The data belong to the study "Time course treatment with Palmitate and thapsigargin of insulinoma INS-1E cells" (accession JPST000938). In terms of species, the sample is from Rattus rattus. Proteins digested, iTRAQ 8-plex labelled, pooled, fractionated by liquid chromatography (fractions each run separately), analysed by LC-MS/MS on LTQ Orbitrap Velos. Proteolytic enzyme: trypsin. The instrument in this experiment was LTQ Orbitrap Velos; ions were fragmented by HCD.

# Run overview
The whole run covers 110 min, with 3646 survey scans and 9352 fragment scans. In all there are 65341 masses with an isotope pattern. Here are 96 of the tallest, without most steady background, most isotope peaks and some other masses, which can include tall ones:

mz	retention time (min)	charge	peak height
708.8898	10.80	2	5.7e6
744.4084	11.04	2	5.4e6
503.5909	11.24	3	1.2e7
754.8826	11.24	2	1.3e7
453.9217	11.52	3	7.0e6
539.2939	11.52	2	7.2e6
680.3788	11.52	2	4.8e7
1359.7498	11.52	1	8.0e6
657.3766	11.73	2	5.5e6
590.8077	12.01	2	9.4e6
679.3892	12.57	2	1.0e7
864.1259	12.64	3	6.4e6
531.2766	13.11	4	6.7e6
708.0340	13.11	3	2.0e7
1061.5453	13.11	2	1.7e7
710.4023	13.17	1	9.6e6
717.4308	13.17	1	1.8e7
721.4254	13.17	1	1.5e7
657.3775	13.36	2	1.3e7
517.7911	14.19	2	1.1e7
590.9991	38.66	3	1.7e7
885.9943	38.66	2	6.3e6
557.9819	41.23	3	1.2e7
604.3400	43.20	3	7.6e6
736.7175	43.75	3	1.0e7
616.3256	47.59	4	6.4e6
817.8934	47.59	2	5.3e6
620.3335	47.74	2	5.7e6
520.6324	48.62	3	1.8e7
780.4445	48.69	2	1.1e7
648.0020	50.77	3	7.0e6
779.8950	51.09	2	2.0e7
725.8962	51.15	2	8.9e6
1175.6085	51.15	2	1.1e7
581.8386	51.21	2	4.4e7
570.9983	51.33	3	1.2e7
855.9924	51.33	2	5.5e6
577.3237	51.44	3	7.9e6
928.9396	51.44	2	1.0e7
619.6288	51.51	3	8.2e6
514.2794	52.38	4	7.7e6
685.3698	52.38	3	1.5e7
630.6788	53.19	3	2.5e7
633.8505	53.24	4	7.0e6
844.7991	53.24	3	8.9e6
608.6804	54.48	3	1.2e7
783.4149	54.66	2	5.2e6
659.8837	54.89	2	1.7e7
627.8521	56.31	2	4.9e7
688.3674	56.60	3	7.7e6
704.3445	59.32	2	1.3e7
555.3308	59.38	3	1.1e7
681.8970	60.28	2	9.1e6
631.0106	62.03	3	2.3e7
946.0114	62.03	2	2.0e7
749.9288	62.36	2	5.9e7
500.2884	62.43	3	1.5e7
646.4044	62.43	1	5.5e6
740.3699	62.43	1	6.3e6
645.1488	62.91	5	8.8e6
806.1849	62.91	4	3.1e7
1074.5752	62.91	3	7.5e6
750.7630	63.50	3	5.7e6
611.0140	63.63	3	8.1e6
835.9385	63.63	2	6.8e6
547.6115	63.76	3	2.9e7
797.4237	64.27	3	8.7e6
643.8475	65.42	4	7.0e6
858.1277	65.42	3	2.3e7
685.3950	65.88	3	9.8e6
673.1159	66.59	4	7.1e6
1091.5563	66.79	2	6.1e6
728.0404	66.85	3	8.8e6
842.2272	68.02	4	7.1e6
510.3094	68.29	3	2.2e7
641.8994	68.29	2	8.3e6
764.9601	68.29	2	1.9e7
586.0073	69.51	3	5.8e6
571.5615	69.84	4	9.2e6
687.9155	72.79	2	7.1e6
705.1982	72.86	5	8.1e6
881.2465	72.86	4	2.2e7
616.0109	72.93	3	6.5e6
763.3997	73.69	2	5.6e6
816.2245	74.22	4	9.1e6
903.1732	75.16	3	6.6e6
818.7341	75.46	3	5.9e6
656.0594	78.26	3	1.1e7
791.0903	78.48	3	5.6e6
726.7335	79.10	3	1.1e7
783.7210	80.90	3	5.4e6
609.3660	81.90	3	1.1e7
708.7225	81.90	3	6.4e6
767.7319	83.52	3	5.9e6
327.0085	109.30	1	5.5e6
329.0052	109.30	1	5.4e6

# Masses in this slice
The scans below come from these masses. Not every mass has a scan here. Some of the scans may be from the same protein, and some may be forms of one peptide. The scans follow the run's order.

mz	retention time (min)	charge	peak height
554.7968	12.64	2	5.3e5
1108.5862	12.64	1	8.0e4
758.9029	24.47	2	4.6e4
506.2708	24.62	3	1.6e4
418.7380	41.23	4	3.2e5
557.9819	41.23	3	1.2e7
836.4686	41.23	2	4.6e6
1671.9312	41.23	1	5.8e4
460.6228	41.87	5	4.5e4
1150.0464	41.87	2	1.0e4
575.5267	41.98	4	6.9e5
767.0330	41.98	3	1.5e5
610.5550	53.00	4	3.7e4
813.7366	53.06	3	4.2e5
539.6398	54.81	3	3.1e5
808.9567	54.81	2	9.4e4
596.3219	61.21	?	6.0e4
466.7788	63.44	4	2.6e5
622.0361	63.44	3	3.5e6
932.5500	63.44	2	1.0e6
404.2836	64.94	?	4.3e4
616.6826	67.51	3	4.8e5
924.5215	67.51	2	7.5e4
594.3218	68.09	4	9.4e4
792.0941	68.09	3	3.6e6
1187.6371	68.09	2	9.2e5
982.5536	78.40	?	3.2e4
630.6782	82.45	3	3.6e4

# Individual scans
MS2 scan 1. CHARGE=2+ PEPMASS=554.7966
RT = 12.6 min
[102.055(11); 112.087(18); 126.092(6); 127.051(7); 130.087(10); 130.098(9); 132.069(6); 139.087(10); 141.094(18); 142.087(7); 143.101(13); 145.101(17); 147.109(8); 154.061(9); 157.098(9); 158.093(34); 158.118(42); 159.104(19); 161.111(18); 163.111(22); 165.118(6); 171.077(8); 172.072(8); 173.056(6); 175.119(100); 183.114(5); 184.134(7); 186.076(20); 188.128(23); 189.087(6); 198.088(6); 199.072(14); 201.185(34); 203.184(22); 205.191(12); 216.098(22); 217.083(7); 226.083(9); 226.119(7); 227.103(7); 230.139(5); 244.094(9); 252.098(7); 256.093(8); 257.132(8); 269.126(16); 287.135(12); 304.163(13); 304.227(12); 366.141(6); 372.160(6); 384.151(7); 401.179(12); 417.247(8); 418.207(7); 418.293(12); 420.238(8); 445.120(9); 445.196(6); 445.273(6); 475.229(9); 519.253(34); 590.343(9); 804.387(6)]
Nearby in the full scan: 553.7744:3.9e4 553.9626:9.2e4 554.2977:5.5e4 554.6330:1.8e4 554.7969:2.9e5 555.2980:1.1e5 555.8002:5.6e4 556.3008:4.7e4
ID: [iTRAQ8plex]-LGDTNER [0.99]
Protein: Large ribosomal subunit protein bL17m (Mrpl17, Q6PDW6, Rattus norvegicus)
Interpreted peaks: 175.12 (y1), 158.09 (y1-NH3), 519.25 (y4), 112.09 (imm. R-NH3), 304.16 (y2), 401.18 (y3-NH3), 418.29 (b1), 287.14 (y2-NH3), 102.06 (imm. E), 590.34 (b3), 418.21 (y3)

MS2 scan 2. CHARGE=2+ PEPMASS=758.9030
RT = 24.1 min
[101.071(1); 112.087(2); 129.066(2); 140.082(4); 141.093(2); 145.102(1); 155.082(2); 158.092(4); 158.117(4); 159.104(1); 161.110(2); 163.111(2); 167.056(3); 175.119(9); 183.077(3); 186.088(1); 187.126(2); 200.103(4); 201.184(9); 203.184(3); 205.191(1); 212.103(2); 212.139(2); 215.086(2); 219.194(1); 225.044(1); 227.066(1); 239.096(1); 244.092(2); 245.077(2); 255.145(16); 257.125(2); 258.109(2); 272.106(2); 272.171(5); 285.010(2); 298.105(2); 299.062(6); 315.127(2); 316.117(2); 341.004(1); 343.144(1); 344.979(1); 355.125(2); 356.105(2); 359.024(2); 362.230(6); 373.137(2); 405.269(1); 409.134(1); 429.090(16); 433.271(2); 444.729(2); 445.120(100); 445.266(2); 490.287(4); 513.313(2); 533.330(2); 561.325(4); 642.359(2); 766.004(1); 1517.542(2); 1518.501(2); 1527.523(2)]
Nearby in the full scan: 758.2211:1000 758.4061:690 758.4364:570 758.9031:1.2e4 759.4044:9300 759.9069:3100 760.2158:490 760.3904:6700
ID: [iTRAQ8plex]-GAGAAQDEAGLPR [0.99]
Protein: NEDD1 gamma-tubulin ring complex targeting factor (Nedd1, A0ABK0L1L0, Rattus norvegicus)
Interpreted peaks: 255.15 (y2-NH3), 175.12 (y1), 362.23 (b1), 272.17 (y2), 158.09 (y1-NH3), 490.29 (b3), 561.33 (b4), 513.31 (y5), 642.36 (y6), 433.27 (b2), 112.09 (imm. R-NH3), 533.33 (a4), 405.27 (a2), 101.07 (imm. Q)

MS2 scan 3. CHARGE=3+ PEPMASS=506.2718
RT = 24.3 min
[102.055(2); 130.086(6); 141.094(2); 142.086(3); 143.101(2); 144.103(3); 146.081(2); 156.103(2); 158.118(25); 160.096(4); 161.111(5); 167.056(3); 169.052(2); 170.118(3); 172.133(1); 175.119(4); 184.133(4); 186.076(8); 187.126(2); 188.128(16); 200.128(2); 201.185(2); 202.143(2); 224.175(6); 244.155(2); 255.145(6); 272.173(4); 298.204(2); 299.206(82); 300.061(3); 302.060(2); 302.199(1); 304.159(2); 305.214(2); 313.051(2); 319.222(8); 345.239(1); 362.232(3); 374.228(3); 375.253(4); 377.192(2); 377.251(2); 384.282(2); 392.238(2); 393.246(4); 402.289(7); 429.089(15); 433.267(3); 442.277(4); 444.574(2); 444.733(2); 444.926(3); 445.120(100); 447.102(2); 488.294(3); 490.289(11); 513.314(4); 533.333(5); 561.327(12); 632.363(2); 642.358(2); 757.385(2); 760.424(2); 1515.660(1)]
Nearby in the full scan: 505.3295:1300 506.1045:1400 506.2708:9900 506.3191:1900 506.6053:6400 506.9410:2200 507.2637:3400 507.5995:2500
Same neutral mass as scan 2, in a different charge state and at about the same time. Recurring here: scan 2's b1, b2, b3, b4, y1, y2, y5 and y6.
ID: [iTRAQ8plex]-GAGAAQDEAGLPR [0.90]
Protein: NEDD1 gamma-tubulin ring complex targeting factor (Nedd1, A0ABK0L1L0, Rattus norvegicus)
Interpreted peaks: 561.33 (b4), 490.29 (b3), 255.15 (y2-NH3), 533.33 (a4), 175.12 (y1), 513.31 (y5), 442.28 (y4), 272.17 (y2), 433.27 (b2), 362.23 (b1), 642.36 (y6), 102.06 (imm. E), 305.21 (cleaved tag), 757.39 (y7), 632.36 (b5), 760.42 (b6)

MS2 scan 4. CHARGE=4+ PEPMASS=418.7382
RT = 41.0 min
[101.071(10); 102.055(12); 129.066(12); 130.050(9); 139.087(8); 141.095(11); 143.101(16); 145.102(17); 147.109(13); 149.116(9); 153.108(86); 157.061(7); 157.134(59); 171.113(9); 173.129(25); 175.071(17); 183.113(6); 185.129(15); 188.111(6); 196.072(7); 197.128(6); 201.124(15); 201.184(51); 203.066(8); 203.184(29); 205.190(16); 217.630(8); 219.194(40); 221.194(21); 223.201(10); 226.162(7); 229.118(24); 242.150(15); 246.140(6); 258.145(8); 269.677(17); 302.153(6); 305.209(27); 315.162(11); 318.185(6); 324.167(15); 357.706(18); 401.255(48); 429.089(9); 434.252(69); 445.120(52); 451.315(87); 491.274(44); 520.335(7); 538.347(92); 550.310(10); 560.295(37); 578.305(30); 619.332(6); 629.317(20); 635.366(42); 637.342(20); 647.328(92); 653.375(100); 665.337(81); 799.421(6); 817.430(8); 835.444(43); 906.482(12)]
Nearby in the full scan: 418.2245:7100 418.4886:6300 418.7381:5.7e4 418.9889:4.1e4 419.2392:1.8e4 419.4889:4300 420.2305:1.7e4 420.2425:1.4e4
ID: [iTRAQ8plex]-EGSSIGAIDSK[iTRAQ8plex] [0.99]
Protein: Citrate synthase, mitochondrial (Cs, Q8VHF5, Rattus norvegicus)
Interpreted peaks: 653.38 (y3), 647.33 (b4-H2O), 538.35 (y2), 451.32 (y1), 665.34 (b4), 434.25 (b1), 157.13 (int AI-CO), 491.27 (b2), 835.44 (b6), 635.37 (y3-H2O), 560.30 (b3-H2O), 578.31 (b3), 305.21 (cleaved tag), 173.13 (int SI-CO), 229.12 (int ID), 637.34 (a4), 269.68 (y2++), 175.07 (int SS), 185.13 (int AI), 242.15 (int IGA), 201.12 (int SI), 906.48 (b7), 129.07 (int GA), 102.06 (imm. E), 550.31 (a3), 101.07 (int GA-CO), 171.11 (int IG), 817.43 (b6-H2O), 258.15 (int SIG), 203.07 (int DS), 520.34 (y2-H2O), 226.16 (y1++), 157.06 (int SS-H2O), 318.19 (y3-H2O++), 183.11 (int SI-H2O)

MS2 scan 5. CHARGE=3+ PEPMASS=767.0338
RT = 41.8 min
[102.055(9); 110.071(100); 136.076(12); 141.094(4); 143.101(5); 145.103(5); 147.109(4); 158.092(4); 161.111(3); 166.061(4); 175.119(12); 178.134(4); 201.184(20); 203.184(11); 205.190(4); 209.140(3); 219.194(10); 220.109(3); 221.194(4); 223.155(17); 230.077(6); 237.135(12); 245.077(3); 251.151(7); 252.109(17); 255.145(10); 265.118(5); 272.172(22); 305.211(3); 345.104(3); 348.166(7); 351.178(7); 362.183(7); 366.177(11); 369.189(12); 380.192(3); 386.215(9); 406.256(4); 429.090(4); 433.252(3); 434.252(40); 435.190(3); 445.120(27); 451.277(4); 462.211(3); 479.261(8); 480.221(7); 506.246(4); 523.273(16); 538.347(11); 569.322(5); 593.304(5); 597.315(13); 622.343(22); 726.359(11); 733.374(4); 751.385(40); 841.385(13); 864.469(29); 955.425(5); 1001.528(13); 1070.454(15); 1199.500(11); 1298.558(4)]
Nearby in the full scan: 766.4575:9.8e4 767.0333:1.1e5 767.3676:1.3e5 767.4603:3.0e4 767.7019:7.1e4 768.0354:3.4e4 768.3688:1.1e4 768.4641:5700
ID: [iTRAQ8plex]-EYEDNDEVHIEVHNPR [0.99]
Protein: Cleavage and polyadenylation specific factor 3 (Cpsf3, A0A8I5ZTR8, Rattus norvegicus)
Interpreted peaks: 110.07 (imm. H), 434.25 (b1), 751.39 (y6), 864.47 (y7), 272.17 (y2), 622.34 (y5), 223.16 (int HI-CO), 252.11 (int HN), 523.27 (y4), 1070.45 (b6), 841.39 (b4), 1001.53 (y8), 597.32 (b2), 175.12 (y1), 237.14 (int VH), 369.19 (y3-NH3), 136.08 (imm. Y), 726.36 (b3), 1199.50 (b7), 366.18 (int EVH), 255.15 (y2-NH3), 102.06 (imm. E), 386.22 (y3), 479.26 (int EVHI), 251.15 (int HI), 348.17 (int EVH-H2O), 351.18 (int VHN), 362.18 (int HIE-H2O), 480.22 (int EVHN), 230.08 (int DN), 569.32 (a2), 955.43 (b5), 1298.56 (b8), 406.26 (a1), 506.25 (y4-NH3), 733.37 (y6-H2O), 158.09 (y1-NH3), 345.10 (int DND), 245.08 (int ED), 380.19 (int HIE), 209.14 (int VH-CO), 305.21 (cleaved tag)

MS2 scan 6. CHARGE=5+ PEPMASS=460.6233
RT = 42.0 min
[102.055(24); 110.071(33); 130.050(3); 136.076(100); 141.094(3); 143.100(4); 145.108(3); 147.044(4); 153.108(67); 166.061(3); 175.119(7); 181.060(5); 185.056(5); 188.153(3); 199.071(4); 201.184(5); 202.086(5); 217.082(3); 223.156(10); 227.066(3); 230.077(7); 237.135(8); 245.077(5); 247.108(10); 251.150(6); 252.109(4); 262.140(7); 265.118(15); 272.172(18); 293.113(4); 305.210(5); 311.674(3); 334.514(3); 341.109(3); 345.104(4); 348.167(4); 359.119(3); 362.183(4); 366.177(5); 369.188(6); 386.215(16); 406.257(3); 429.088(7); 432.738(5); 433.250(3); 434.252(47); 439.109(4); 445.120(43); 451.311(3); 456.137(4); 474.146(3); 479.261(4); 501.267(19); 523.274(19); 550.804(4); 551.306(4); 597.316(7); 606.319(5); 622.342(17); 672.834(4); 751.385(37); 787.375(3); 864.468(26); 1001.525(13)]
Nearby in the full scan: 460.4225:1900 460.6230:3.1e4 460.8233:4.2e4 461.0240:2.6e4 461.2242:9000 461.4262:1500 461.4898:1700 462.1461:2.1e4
Same neutral mass as scan 5, at another charge and at about the same time. Shared peaks include scan 5's y1, y2, y3, y4, y5, y6, y7 and y8.
ID: [iTRAQ8plex]-EYEDNDEVHIEVHNPR [0.99]
Protein: Cleavage and polyadenylation specific factor 3 (Cpsf3, A0A8I5ZTR8, Rattus norvegicus)
Interpreted peaks: 136.08 (imm. Y), 434.25 (b1), 751.39 (y6), 110.07 (imm. H), 864.47 (y7), 102.06 (imm. E), 501.27 (y8++), 523.27 (y4), 272.17 (y2), 622.34 (y5), 386.22 (y3), 265.12 (int YE-CO), 1001.53 (y8), 223.16 (int HI-CO), 237.14 (int VH), 597.32 (b2), 175.12 (y1), 262.14 (y4++), 230.08 (int DN), 251.15 (int HI), 369.19 (y3-NH3), 245.08 (int ED), 366.18 (int EVH), 305.21 (cleaved tag), 606.32 (y10-H2O++), 202.09 (int DN-CO), 432.74 (y7++), 348.17 (int EVH-H2O), 551.31 (y9++ M+1), 550.80 (y9++), 479.26 (int EVHI), 293.11 (int YE), 672.83 (y11++), 252.11 (int HN), 345.10 (int DND), 359.12 (int EDN), 227.07 (int ED-H2O), 474.15 (int EDND), 341.11 (int EDN-H2O), 406.26 (a1), 217.08 (int ED-CO), 334.51 (y8+++), 311.67 (y5++), 787.38 (y13++)

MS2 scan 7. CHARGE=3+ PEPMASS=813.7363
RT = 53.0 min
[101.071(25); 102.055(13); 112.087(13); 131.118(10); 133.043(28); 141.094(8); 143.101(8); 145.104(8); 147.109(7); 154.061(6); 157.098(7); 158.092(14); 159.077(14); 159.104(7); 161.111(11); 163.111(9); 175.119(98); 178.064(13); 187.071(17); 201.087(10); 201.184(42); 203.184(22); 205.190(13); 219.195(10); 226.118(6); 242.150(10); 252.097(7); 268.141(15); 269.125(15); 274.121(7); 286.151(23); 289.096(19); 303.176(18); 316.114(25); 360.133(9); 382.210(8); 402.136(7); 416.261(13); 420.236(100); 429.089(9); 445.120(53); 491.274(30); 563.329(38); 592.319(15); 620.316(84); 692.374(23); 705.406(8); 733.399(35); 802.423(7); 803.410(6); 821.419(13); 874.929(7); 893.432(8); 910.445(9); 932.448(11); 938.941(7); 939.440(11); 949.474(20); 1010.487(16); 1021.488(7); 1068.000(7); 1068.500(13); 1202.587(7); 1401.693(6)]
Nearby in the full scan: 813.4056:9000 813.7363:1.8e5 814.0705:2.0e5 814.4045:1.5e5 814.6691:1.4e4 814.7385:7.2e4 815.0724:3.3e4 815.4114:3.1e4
ID: [iTRAQ8plex]-DAELC[Carbamidomethyl]QAQNRQEEFLQR [0.99]
Protein: non-specific serine/threonine protein kinase (Cdc42bpg, D3Z837, Rattus norvegicus)
Interpreted peaks: 420.24 (b1), 175.12 (y1), 620.32 (b3), 563.33 (y4), 733.40 (b4), 491.27 (b2), 133.04 (imm. C(cam)), 101.07 (imm. Q), 692.37 (y5), 286.15 (y2-NH3), 949.47 (y7), 289.10 (int C[Carbamidomethyl]Q), 303.18 (y2), 1010.49 (y16++), 592.32 (a3), 158.09 (y1-NH3), 102.06 (imm. E), 821.42 (y6), 112.09 (imm. R-NH3), 416.26 (y3), 939.44 (b13++ M+1), 932.45 (y7-NH3), 242.15 (int LQ), 201.09 (int AE), 910.45 (y14++), 360.13 (int C[Carbamidomethyl]QA), 893.43 (b5), 705.41 (a4), 1021.49 (b6), 938.94 (b13++), 1202.59 (b8-H2O), 274.12 (int LC[Carbamidomethyl]), 1401.69 (y11-NH3), 803.41 (y6-H2O)

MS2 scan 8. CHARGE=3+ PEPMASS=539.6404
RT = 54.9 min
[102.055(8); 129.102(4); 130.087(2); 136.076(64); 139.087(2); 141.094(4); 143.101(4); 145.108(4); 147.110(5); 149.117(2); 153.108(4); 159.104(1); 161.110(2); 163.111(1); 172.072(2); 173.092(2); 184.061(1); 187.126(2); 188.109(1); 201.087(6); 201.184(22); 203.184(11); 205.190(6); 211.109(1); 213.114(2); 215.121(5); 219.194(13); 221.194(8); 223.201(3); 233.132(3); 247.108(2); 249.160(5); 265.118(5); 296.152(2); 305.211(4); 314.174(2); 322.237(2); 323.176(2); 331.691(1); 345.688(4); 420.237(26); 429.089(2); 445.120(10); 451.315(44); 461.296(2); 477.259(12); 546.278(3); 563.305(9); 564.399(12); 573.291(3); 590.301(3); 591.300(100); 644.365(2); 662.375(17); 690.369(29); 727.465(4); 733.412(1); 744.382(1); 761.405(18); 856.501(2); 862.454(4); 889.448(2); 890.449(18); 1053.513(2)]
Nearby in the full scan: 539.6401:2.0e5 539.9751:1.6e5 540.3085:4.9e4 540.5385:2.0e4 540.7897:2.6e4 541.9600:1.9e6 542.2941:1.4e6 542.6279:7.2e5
ID: [iTRAQ8plex]-DGNVAEYLK[iTRAQ8plex] [0.99]
Protein: Transmembrane and coiled-coil domain family 3 (Tmcc3, A0ABK0LNJ4, Rattus norvegicus)
Interpreted peaks: 591.30 (b3), 136.08 (imm. Y), 451.32 (y1), 690.37 (b4), 420.24 (b1), 890.45 (b6), 761.41 (b5), 662.38 (a4), 564.40 (y2), 477.26 (b2), 563.31 (a3), 102.06 (imm. E), 201.09 (int AE), 305.21 (cleaved tag), 727.47 (y3), 862.45 (a6), 573.29 (b3-H2O), 173.09 (int AE-CO), 1053.51 (b7), 856.50 (y4), 172.07 (int GN), 733.41 (a5), 744.38 (b5-NH3)

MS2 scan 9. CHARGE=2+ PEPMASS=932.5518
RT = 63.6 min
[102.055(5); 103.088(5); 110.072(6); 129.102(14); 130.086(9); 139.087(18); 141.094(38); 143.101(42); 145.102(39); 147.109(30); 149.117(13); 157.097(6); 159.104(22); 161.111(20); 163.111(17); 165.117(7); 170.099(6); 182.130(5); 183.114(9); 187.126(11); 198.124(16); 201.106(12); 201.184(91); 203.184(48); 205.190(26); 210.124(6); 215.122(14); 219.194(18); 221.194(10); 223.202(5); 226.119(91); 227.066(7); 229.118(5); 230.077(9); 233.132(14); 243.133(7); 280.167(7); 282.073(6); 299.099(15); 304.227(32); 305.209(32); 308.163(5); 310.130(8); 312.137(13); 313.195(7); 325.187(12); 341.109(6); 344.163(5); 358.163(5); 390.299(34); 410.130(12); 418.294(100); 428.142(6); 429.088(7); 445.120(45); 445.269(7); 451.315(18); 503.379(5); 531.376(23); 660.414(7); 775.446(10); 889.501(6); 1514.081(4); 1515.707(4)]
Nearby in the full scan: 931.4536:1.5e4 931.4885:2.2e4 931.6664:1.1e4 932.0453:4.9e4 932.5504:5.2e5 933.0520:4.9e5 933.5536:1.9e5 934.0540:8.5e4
ID: [iTRAQ8plex]-ILEDNSIPQVK[iTRAQ8plex] [0.99]
Protein: Pyruvate dehydrogenase E1 component subunit beta, mitochondrial (Pdhb, P49432, Rattus norvegicus)
Interpreted peaks: 418.29 (b1), 390.30 (a1), 305.21 (cleaved tag), 531.38 (b2), 451.32 (y1), 775.45 (b4), 660.41 (b3), 503.38 (a2), 102.06 (imm. E)

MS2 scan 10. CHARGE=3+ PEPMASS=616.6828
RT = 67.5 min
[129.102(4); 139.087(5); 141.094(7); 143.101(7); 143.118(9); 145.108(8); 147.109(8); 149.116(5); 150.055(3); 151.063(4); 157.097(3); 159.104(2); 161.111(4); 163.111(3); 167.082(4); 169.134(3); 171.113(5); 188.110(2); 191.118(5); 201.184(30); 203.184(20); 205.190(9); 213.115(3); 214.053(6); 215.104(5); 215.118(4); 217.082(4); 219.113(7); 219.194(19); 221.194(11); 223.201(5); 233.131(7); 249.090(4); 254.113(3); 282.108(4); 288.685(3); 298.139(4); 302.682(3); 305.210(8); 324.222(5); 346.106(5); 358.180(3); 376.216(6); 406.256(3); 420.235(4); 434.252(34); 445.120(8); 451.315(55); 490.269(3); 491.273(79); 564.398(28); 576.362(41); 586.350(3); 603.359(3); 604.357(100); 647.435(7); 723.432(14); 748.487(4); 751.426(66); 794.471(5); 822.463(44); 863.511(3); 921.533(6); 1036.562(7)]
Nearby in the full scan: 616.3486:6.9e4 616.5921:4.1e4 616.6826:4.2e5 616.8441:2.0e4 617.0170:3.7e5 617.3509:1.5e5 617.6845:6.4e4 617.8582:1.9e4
ID: [iTRAQ8plex]-EGIFAVDTM[Oxidation]LK[iTRAQ8plex] [0.99]
Protein: E3 ubiquitin-protein ligase TRIP12 (Trip12, F1LP64, Rattus norvegicus)
Interpreted peaks: 604.36 (b3), 491.27 (b2), 751.43 (b4), 451.32 (y1), 822.46 (b5), 576.36 (a3), 434.25 (b1), 564.40 (y2), 723.43 (a4), 143.12 (int GI-CO), 305.21 (cleaved tag), 647.44 (y3-CH4SO), 219.11 (int FA), 1036.56 (b7), 921.53 (b6), 191.12 (int FA-CO), 215.10 (int VD), 794.47 (y4-H2O), 171.11 (int GI), 249.09 (int TM[Oxidation]), 748.49 (y4-CH4SO), 217.08 (int DT), 586.35 (b3-H2O), 406.26 (a1), 863.51 (y5-CH4SO)

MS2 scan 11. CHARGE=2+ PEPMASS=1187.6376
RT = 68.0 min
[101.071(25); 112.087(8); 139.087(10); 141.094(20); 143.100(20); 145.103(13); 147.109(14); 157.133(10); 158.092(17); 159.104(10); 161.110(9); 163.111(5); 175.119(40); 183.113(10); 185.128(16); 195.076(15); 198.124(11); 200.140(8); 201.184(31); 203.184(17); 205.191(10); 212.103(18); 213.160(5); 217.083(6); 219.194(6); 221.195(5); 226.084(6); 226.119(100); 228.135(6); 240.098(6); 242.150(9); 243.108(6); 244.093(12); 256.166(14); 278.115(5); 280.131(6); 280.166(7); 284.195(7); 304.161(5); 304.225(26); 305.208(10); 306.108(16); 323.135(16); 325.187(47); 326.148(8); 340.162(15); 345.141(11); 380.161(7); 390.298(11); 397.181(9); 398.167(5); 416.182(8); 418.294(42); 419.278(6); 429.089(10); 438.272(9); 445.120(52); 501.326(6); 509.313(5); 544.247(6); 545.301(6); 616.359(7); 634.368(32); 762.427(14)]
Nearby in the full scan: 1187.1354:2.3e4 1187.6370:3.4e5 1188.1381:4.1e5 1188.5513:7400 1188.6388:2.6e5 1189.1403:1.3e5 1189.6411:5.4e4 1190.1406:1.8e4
ID: [iTRAQ8plex]-LTDQVM[Oxidation]QNPQVLAALQER [0.90]
Protein: Nucleosome assembly protein 1-like 4 (Nap1l4, Q5U2Z3, Rattus norvegicus)
Interpreted peaks: 418.29 (b1), 175.12 (y1), 634.37 (b3), 101.07 (imm. Q), 158.09 (y1-NH3), 762.43 (b4), 390.30 (a1), 305.21 (cleaved tag), 112.09 (imm. R-NH3), 545.30 (y4), 501.33 (b2-H2O), 304.16 (y2)

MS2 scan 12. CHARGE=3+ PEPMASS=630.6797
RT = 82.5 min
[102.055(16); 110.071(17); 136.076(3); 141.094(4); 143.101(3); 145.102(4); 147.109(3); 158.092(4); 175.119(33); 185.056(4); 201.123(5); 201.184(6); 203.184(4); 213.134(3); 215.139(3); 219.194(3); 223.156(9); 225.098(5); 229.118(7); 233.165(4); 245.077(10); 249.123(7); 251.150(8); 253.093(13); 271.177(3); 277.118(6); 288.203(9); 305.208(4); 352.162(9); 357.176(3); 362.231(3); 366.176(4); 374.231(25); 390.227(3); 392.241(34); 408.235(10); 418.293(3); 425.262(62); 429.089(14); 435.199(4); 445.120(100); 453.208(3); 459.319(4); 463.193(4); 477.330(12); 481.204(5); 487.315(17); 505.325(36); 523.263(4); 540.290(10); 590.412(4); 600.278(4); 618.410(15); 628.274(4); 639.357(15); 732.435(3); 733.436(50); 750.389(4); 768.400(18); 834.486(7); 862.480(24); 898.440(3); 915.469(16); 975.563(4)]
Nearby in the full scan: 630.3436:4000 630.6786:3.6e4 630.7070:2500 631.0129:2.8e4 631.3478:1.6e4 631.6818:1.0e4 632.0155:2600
ID: [iTRAQ8plex]-SLLDELFEVDHIR [0.99]
Protein: Sterol O-acyltransferase 1 (Soat1, O70536, Rattus norvegicus)
Interpreted peaks: 425.26 (y3), 733.44 (b4), 505.33 (b2), 392.24 (b1), 175.12 (y1), 862.48 (b5), 768.40 (y6), 487.32 (b2-H2O), 110.07 (imm. H), 915.47 (y7), 102.06 (imm. E), 618.41 (b3), 639.36 (y5), 253.09 (int DH), 477.33 (a2), 540.29 (y4), 245.08 (int DE), 408.24 (y3-NH3), 288.20 (y2), 352.16 (int VDH), 223.16 (int HI-CO), 251.15 (int HI), 229.12 (int LD), 249.12 (int FE-CO), 834.49 (a5), 277.12 (int FE), 201.12 (int LD-CO), 481.20 (int EVDH), 225.10 (int DH-CO), 590.41 (a3), 158.09 (y1-NH3), 366.18 (int DHI), 750.39 (y6-H2O), 975.56 (b6), 305.21 (cleaved tag), 523.26 (y4-NH3), 271.18 (y2-NH3), 213.13 (y3++), 898.44 (y7-NH3)

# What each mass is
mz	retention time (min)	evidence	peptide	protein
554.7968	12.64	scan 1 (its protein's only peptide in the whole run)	[iTRAQ8plex]-LGDTNER	Mrpl17 (rests on one peptide)
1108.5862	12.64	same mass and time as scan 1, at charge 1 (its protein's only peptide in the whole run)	[iTRAQ8plex]-LGDTNER	Mrpl17 (rests on one peptide)
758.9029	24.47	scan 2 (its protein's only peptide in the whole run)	[iTRAQ8plex]-GAGAAQDEAGLPR	Nedd1 (rests on one peptide)
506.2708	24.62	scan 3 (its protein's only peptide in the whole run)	[iTRAQ8plex]-GAGAAQDEAGLPR	Nedd1 (rests on one peptide)
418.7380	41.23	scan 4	[iTRAQ8plex]-EGSSIGAIDSK[iTRAQ8plex]	Cs
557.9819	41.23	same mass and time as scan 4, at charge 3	[iTRAQ8plex]-EGSSIGAIDSK[iTRAQ8plex]	Cs
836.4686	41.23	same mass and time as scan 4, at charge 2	[iTRAQ8plex]-EGSSIGAIDSK[iTRAQ8plex]	Cs
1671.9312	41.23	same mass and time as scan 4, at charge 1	[iTRAQ8plex]-EGSSIGAIDSK[iTRAQ8plex]	Cs
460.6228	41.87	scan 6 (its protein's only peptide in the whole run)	[iTRAQ8plex]-EYEDNDEVHIEVHNPR	Cpsf3 (rests on one peptide)
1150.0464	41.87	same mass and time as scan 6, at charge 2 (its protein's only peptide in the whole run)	[iTRAQ8plex]-EYEDNDEVHIEVHNPR	Cpsf3 (rests on one peptide)
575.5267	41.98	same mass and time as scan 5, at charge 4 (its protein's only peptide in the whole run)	[iTRAQ8plex]-EYEDNDEVHIEVHNPR	Cpsf3 (rests on one peptide)
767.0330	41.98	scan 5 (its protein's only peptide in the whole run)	[iTRAQ8plex]-EYEDNDEVHIEVHNPR	Cpsf3 (rests on one peptide)
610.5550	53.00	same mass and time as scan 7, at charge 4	[iTRAQ8plex]-DAELC[Carbamidomethyl]QAQNRQEEFLQR	Cdc42bpg
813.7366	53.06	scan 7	[iTRAQ8plex]-DAELC[Carbamidomethyl]QAQNRQEEFLQR	Cdc42bpg
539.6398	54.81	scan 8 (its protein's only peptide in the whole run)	[iTRAQ8plex]-DGNVAEYLK[iTRAQ8plex]	Tmcc3 (rests on one peptide)
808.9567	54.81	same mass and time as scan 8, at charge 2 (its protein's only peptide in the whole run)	[iTRAQ8plex]-DGNVAEYLK[iTRAQ8plex]	Tmcc3 (rests on one peptide)
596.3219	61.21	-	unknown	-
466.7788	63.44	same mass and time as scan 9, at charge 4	[iTRAQ8plex]-ILEDNSIPQVK[iTRAQ8plex]	Pdhb
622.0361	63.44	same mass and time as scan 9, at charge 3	[iTRAQ8plex]-ILEDNSIPQVK[iTRAQ8plex]	Pdhb
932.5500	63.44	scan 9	[iTRAQ8plex]-ILEDNSIPQVK[iTRAQ8plex]	Pdhb
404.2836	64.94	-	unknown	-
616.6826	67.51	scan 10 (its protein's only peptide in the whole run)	[iTRAQ8plex]-EGIFAVDTM[Oxidation]LK[iTRAQ8plex]	Trip12 (rests on one peptide)
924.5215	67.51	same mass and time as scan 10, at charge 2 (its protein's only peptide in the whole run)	[iTRAQ8plex]-EGIFAVDTM[Oxidation]LK[iTRAQ8plex]	Trip12 (rests on one peptide)
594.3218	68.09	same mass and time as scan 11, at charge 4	[iTRAQ8plex]-LTDQVM[Oxidation]QNPQVLAALQER	Nap1l4
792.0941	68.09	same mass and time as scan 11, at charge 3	[iTRAQ8plex]-LTDQVM[Oxidation]QNPQVLAALQER	Nap1l4
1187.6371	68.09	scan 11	[iTRAQ8plex]-LTDQVM[Oxidation]QNPQVLAALQER	Nap1l4
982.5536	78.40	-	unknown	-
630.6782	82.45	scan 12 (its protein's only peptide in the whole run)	[iTRAQ8plex]-SLLDELFEVDHIR	Soat1 (rests on one peptide)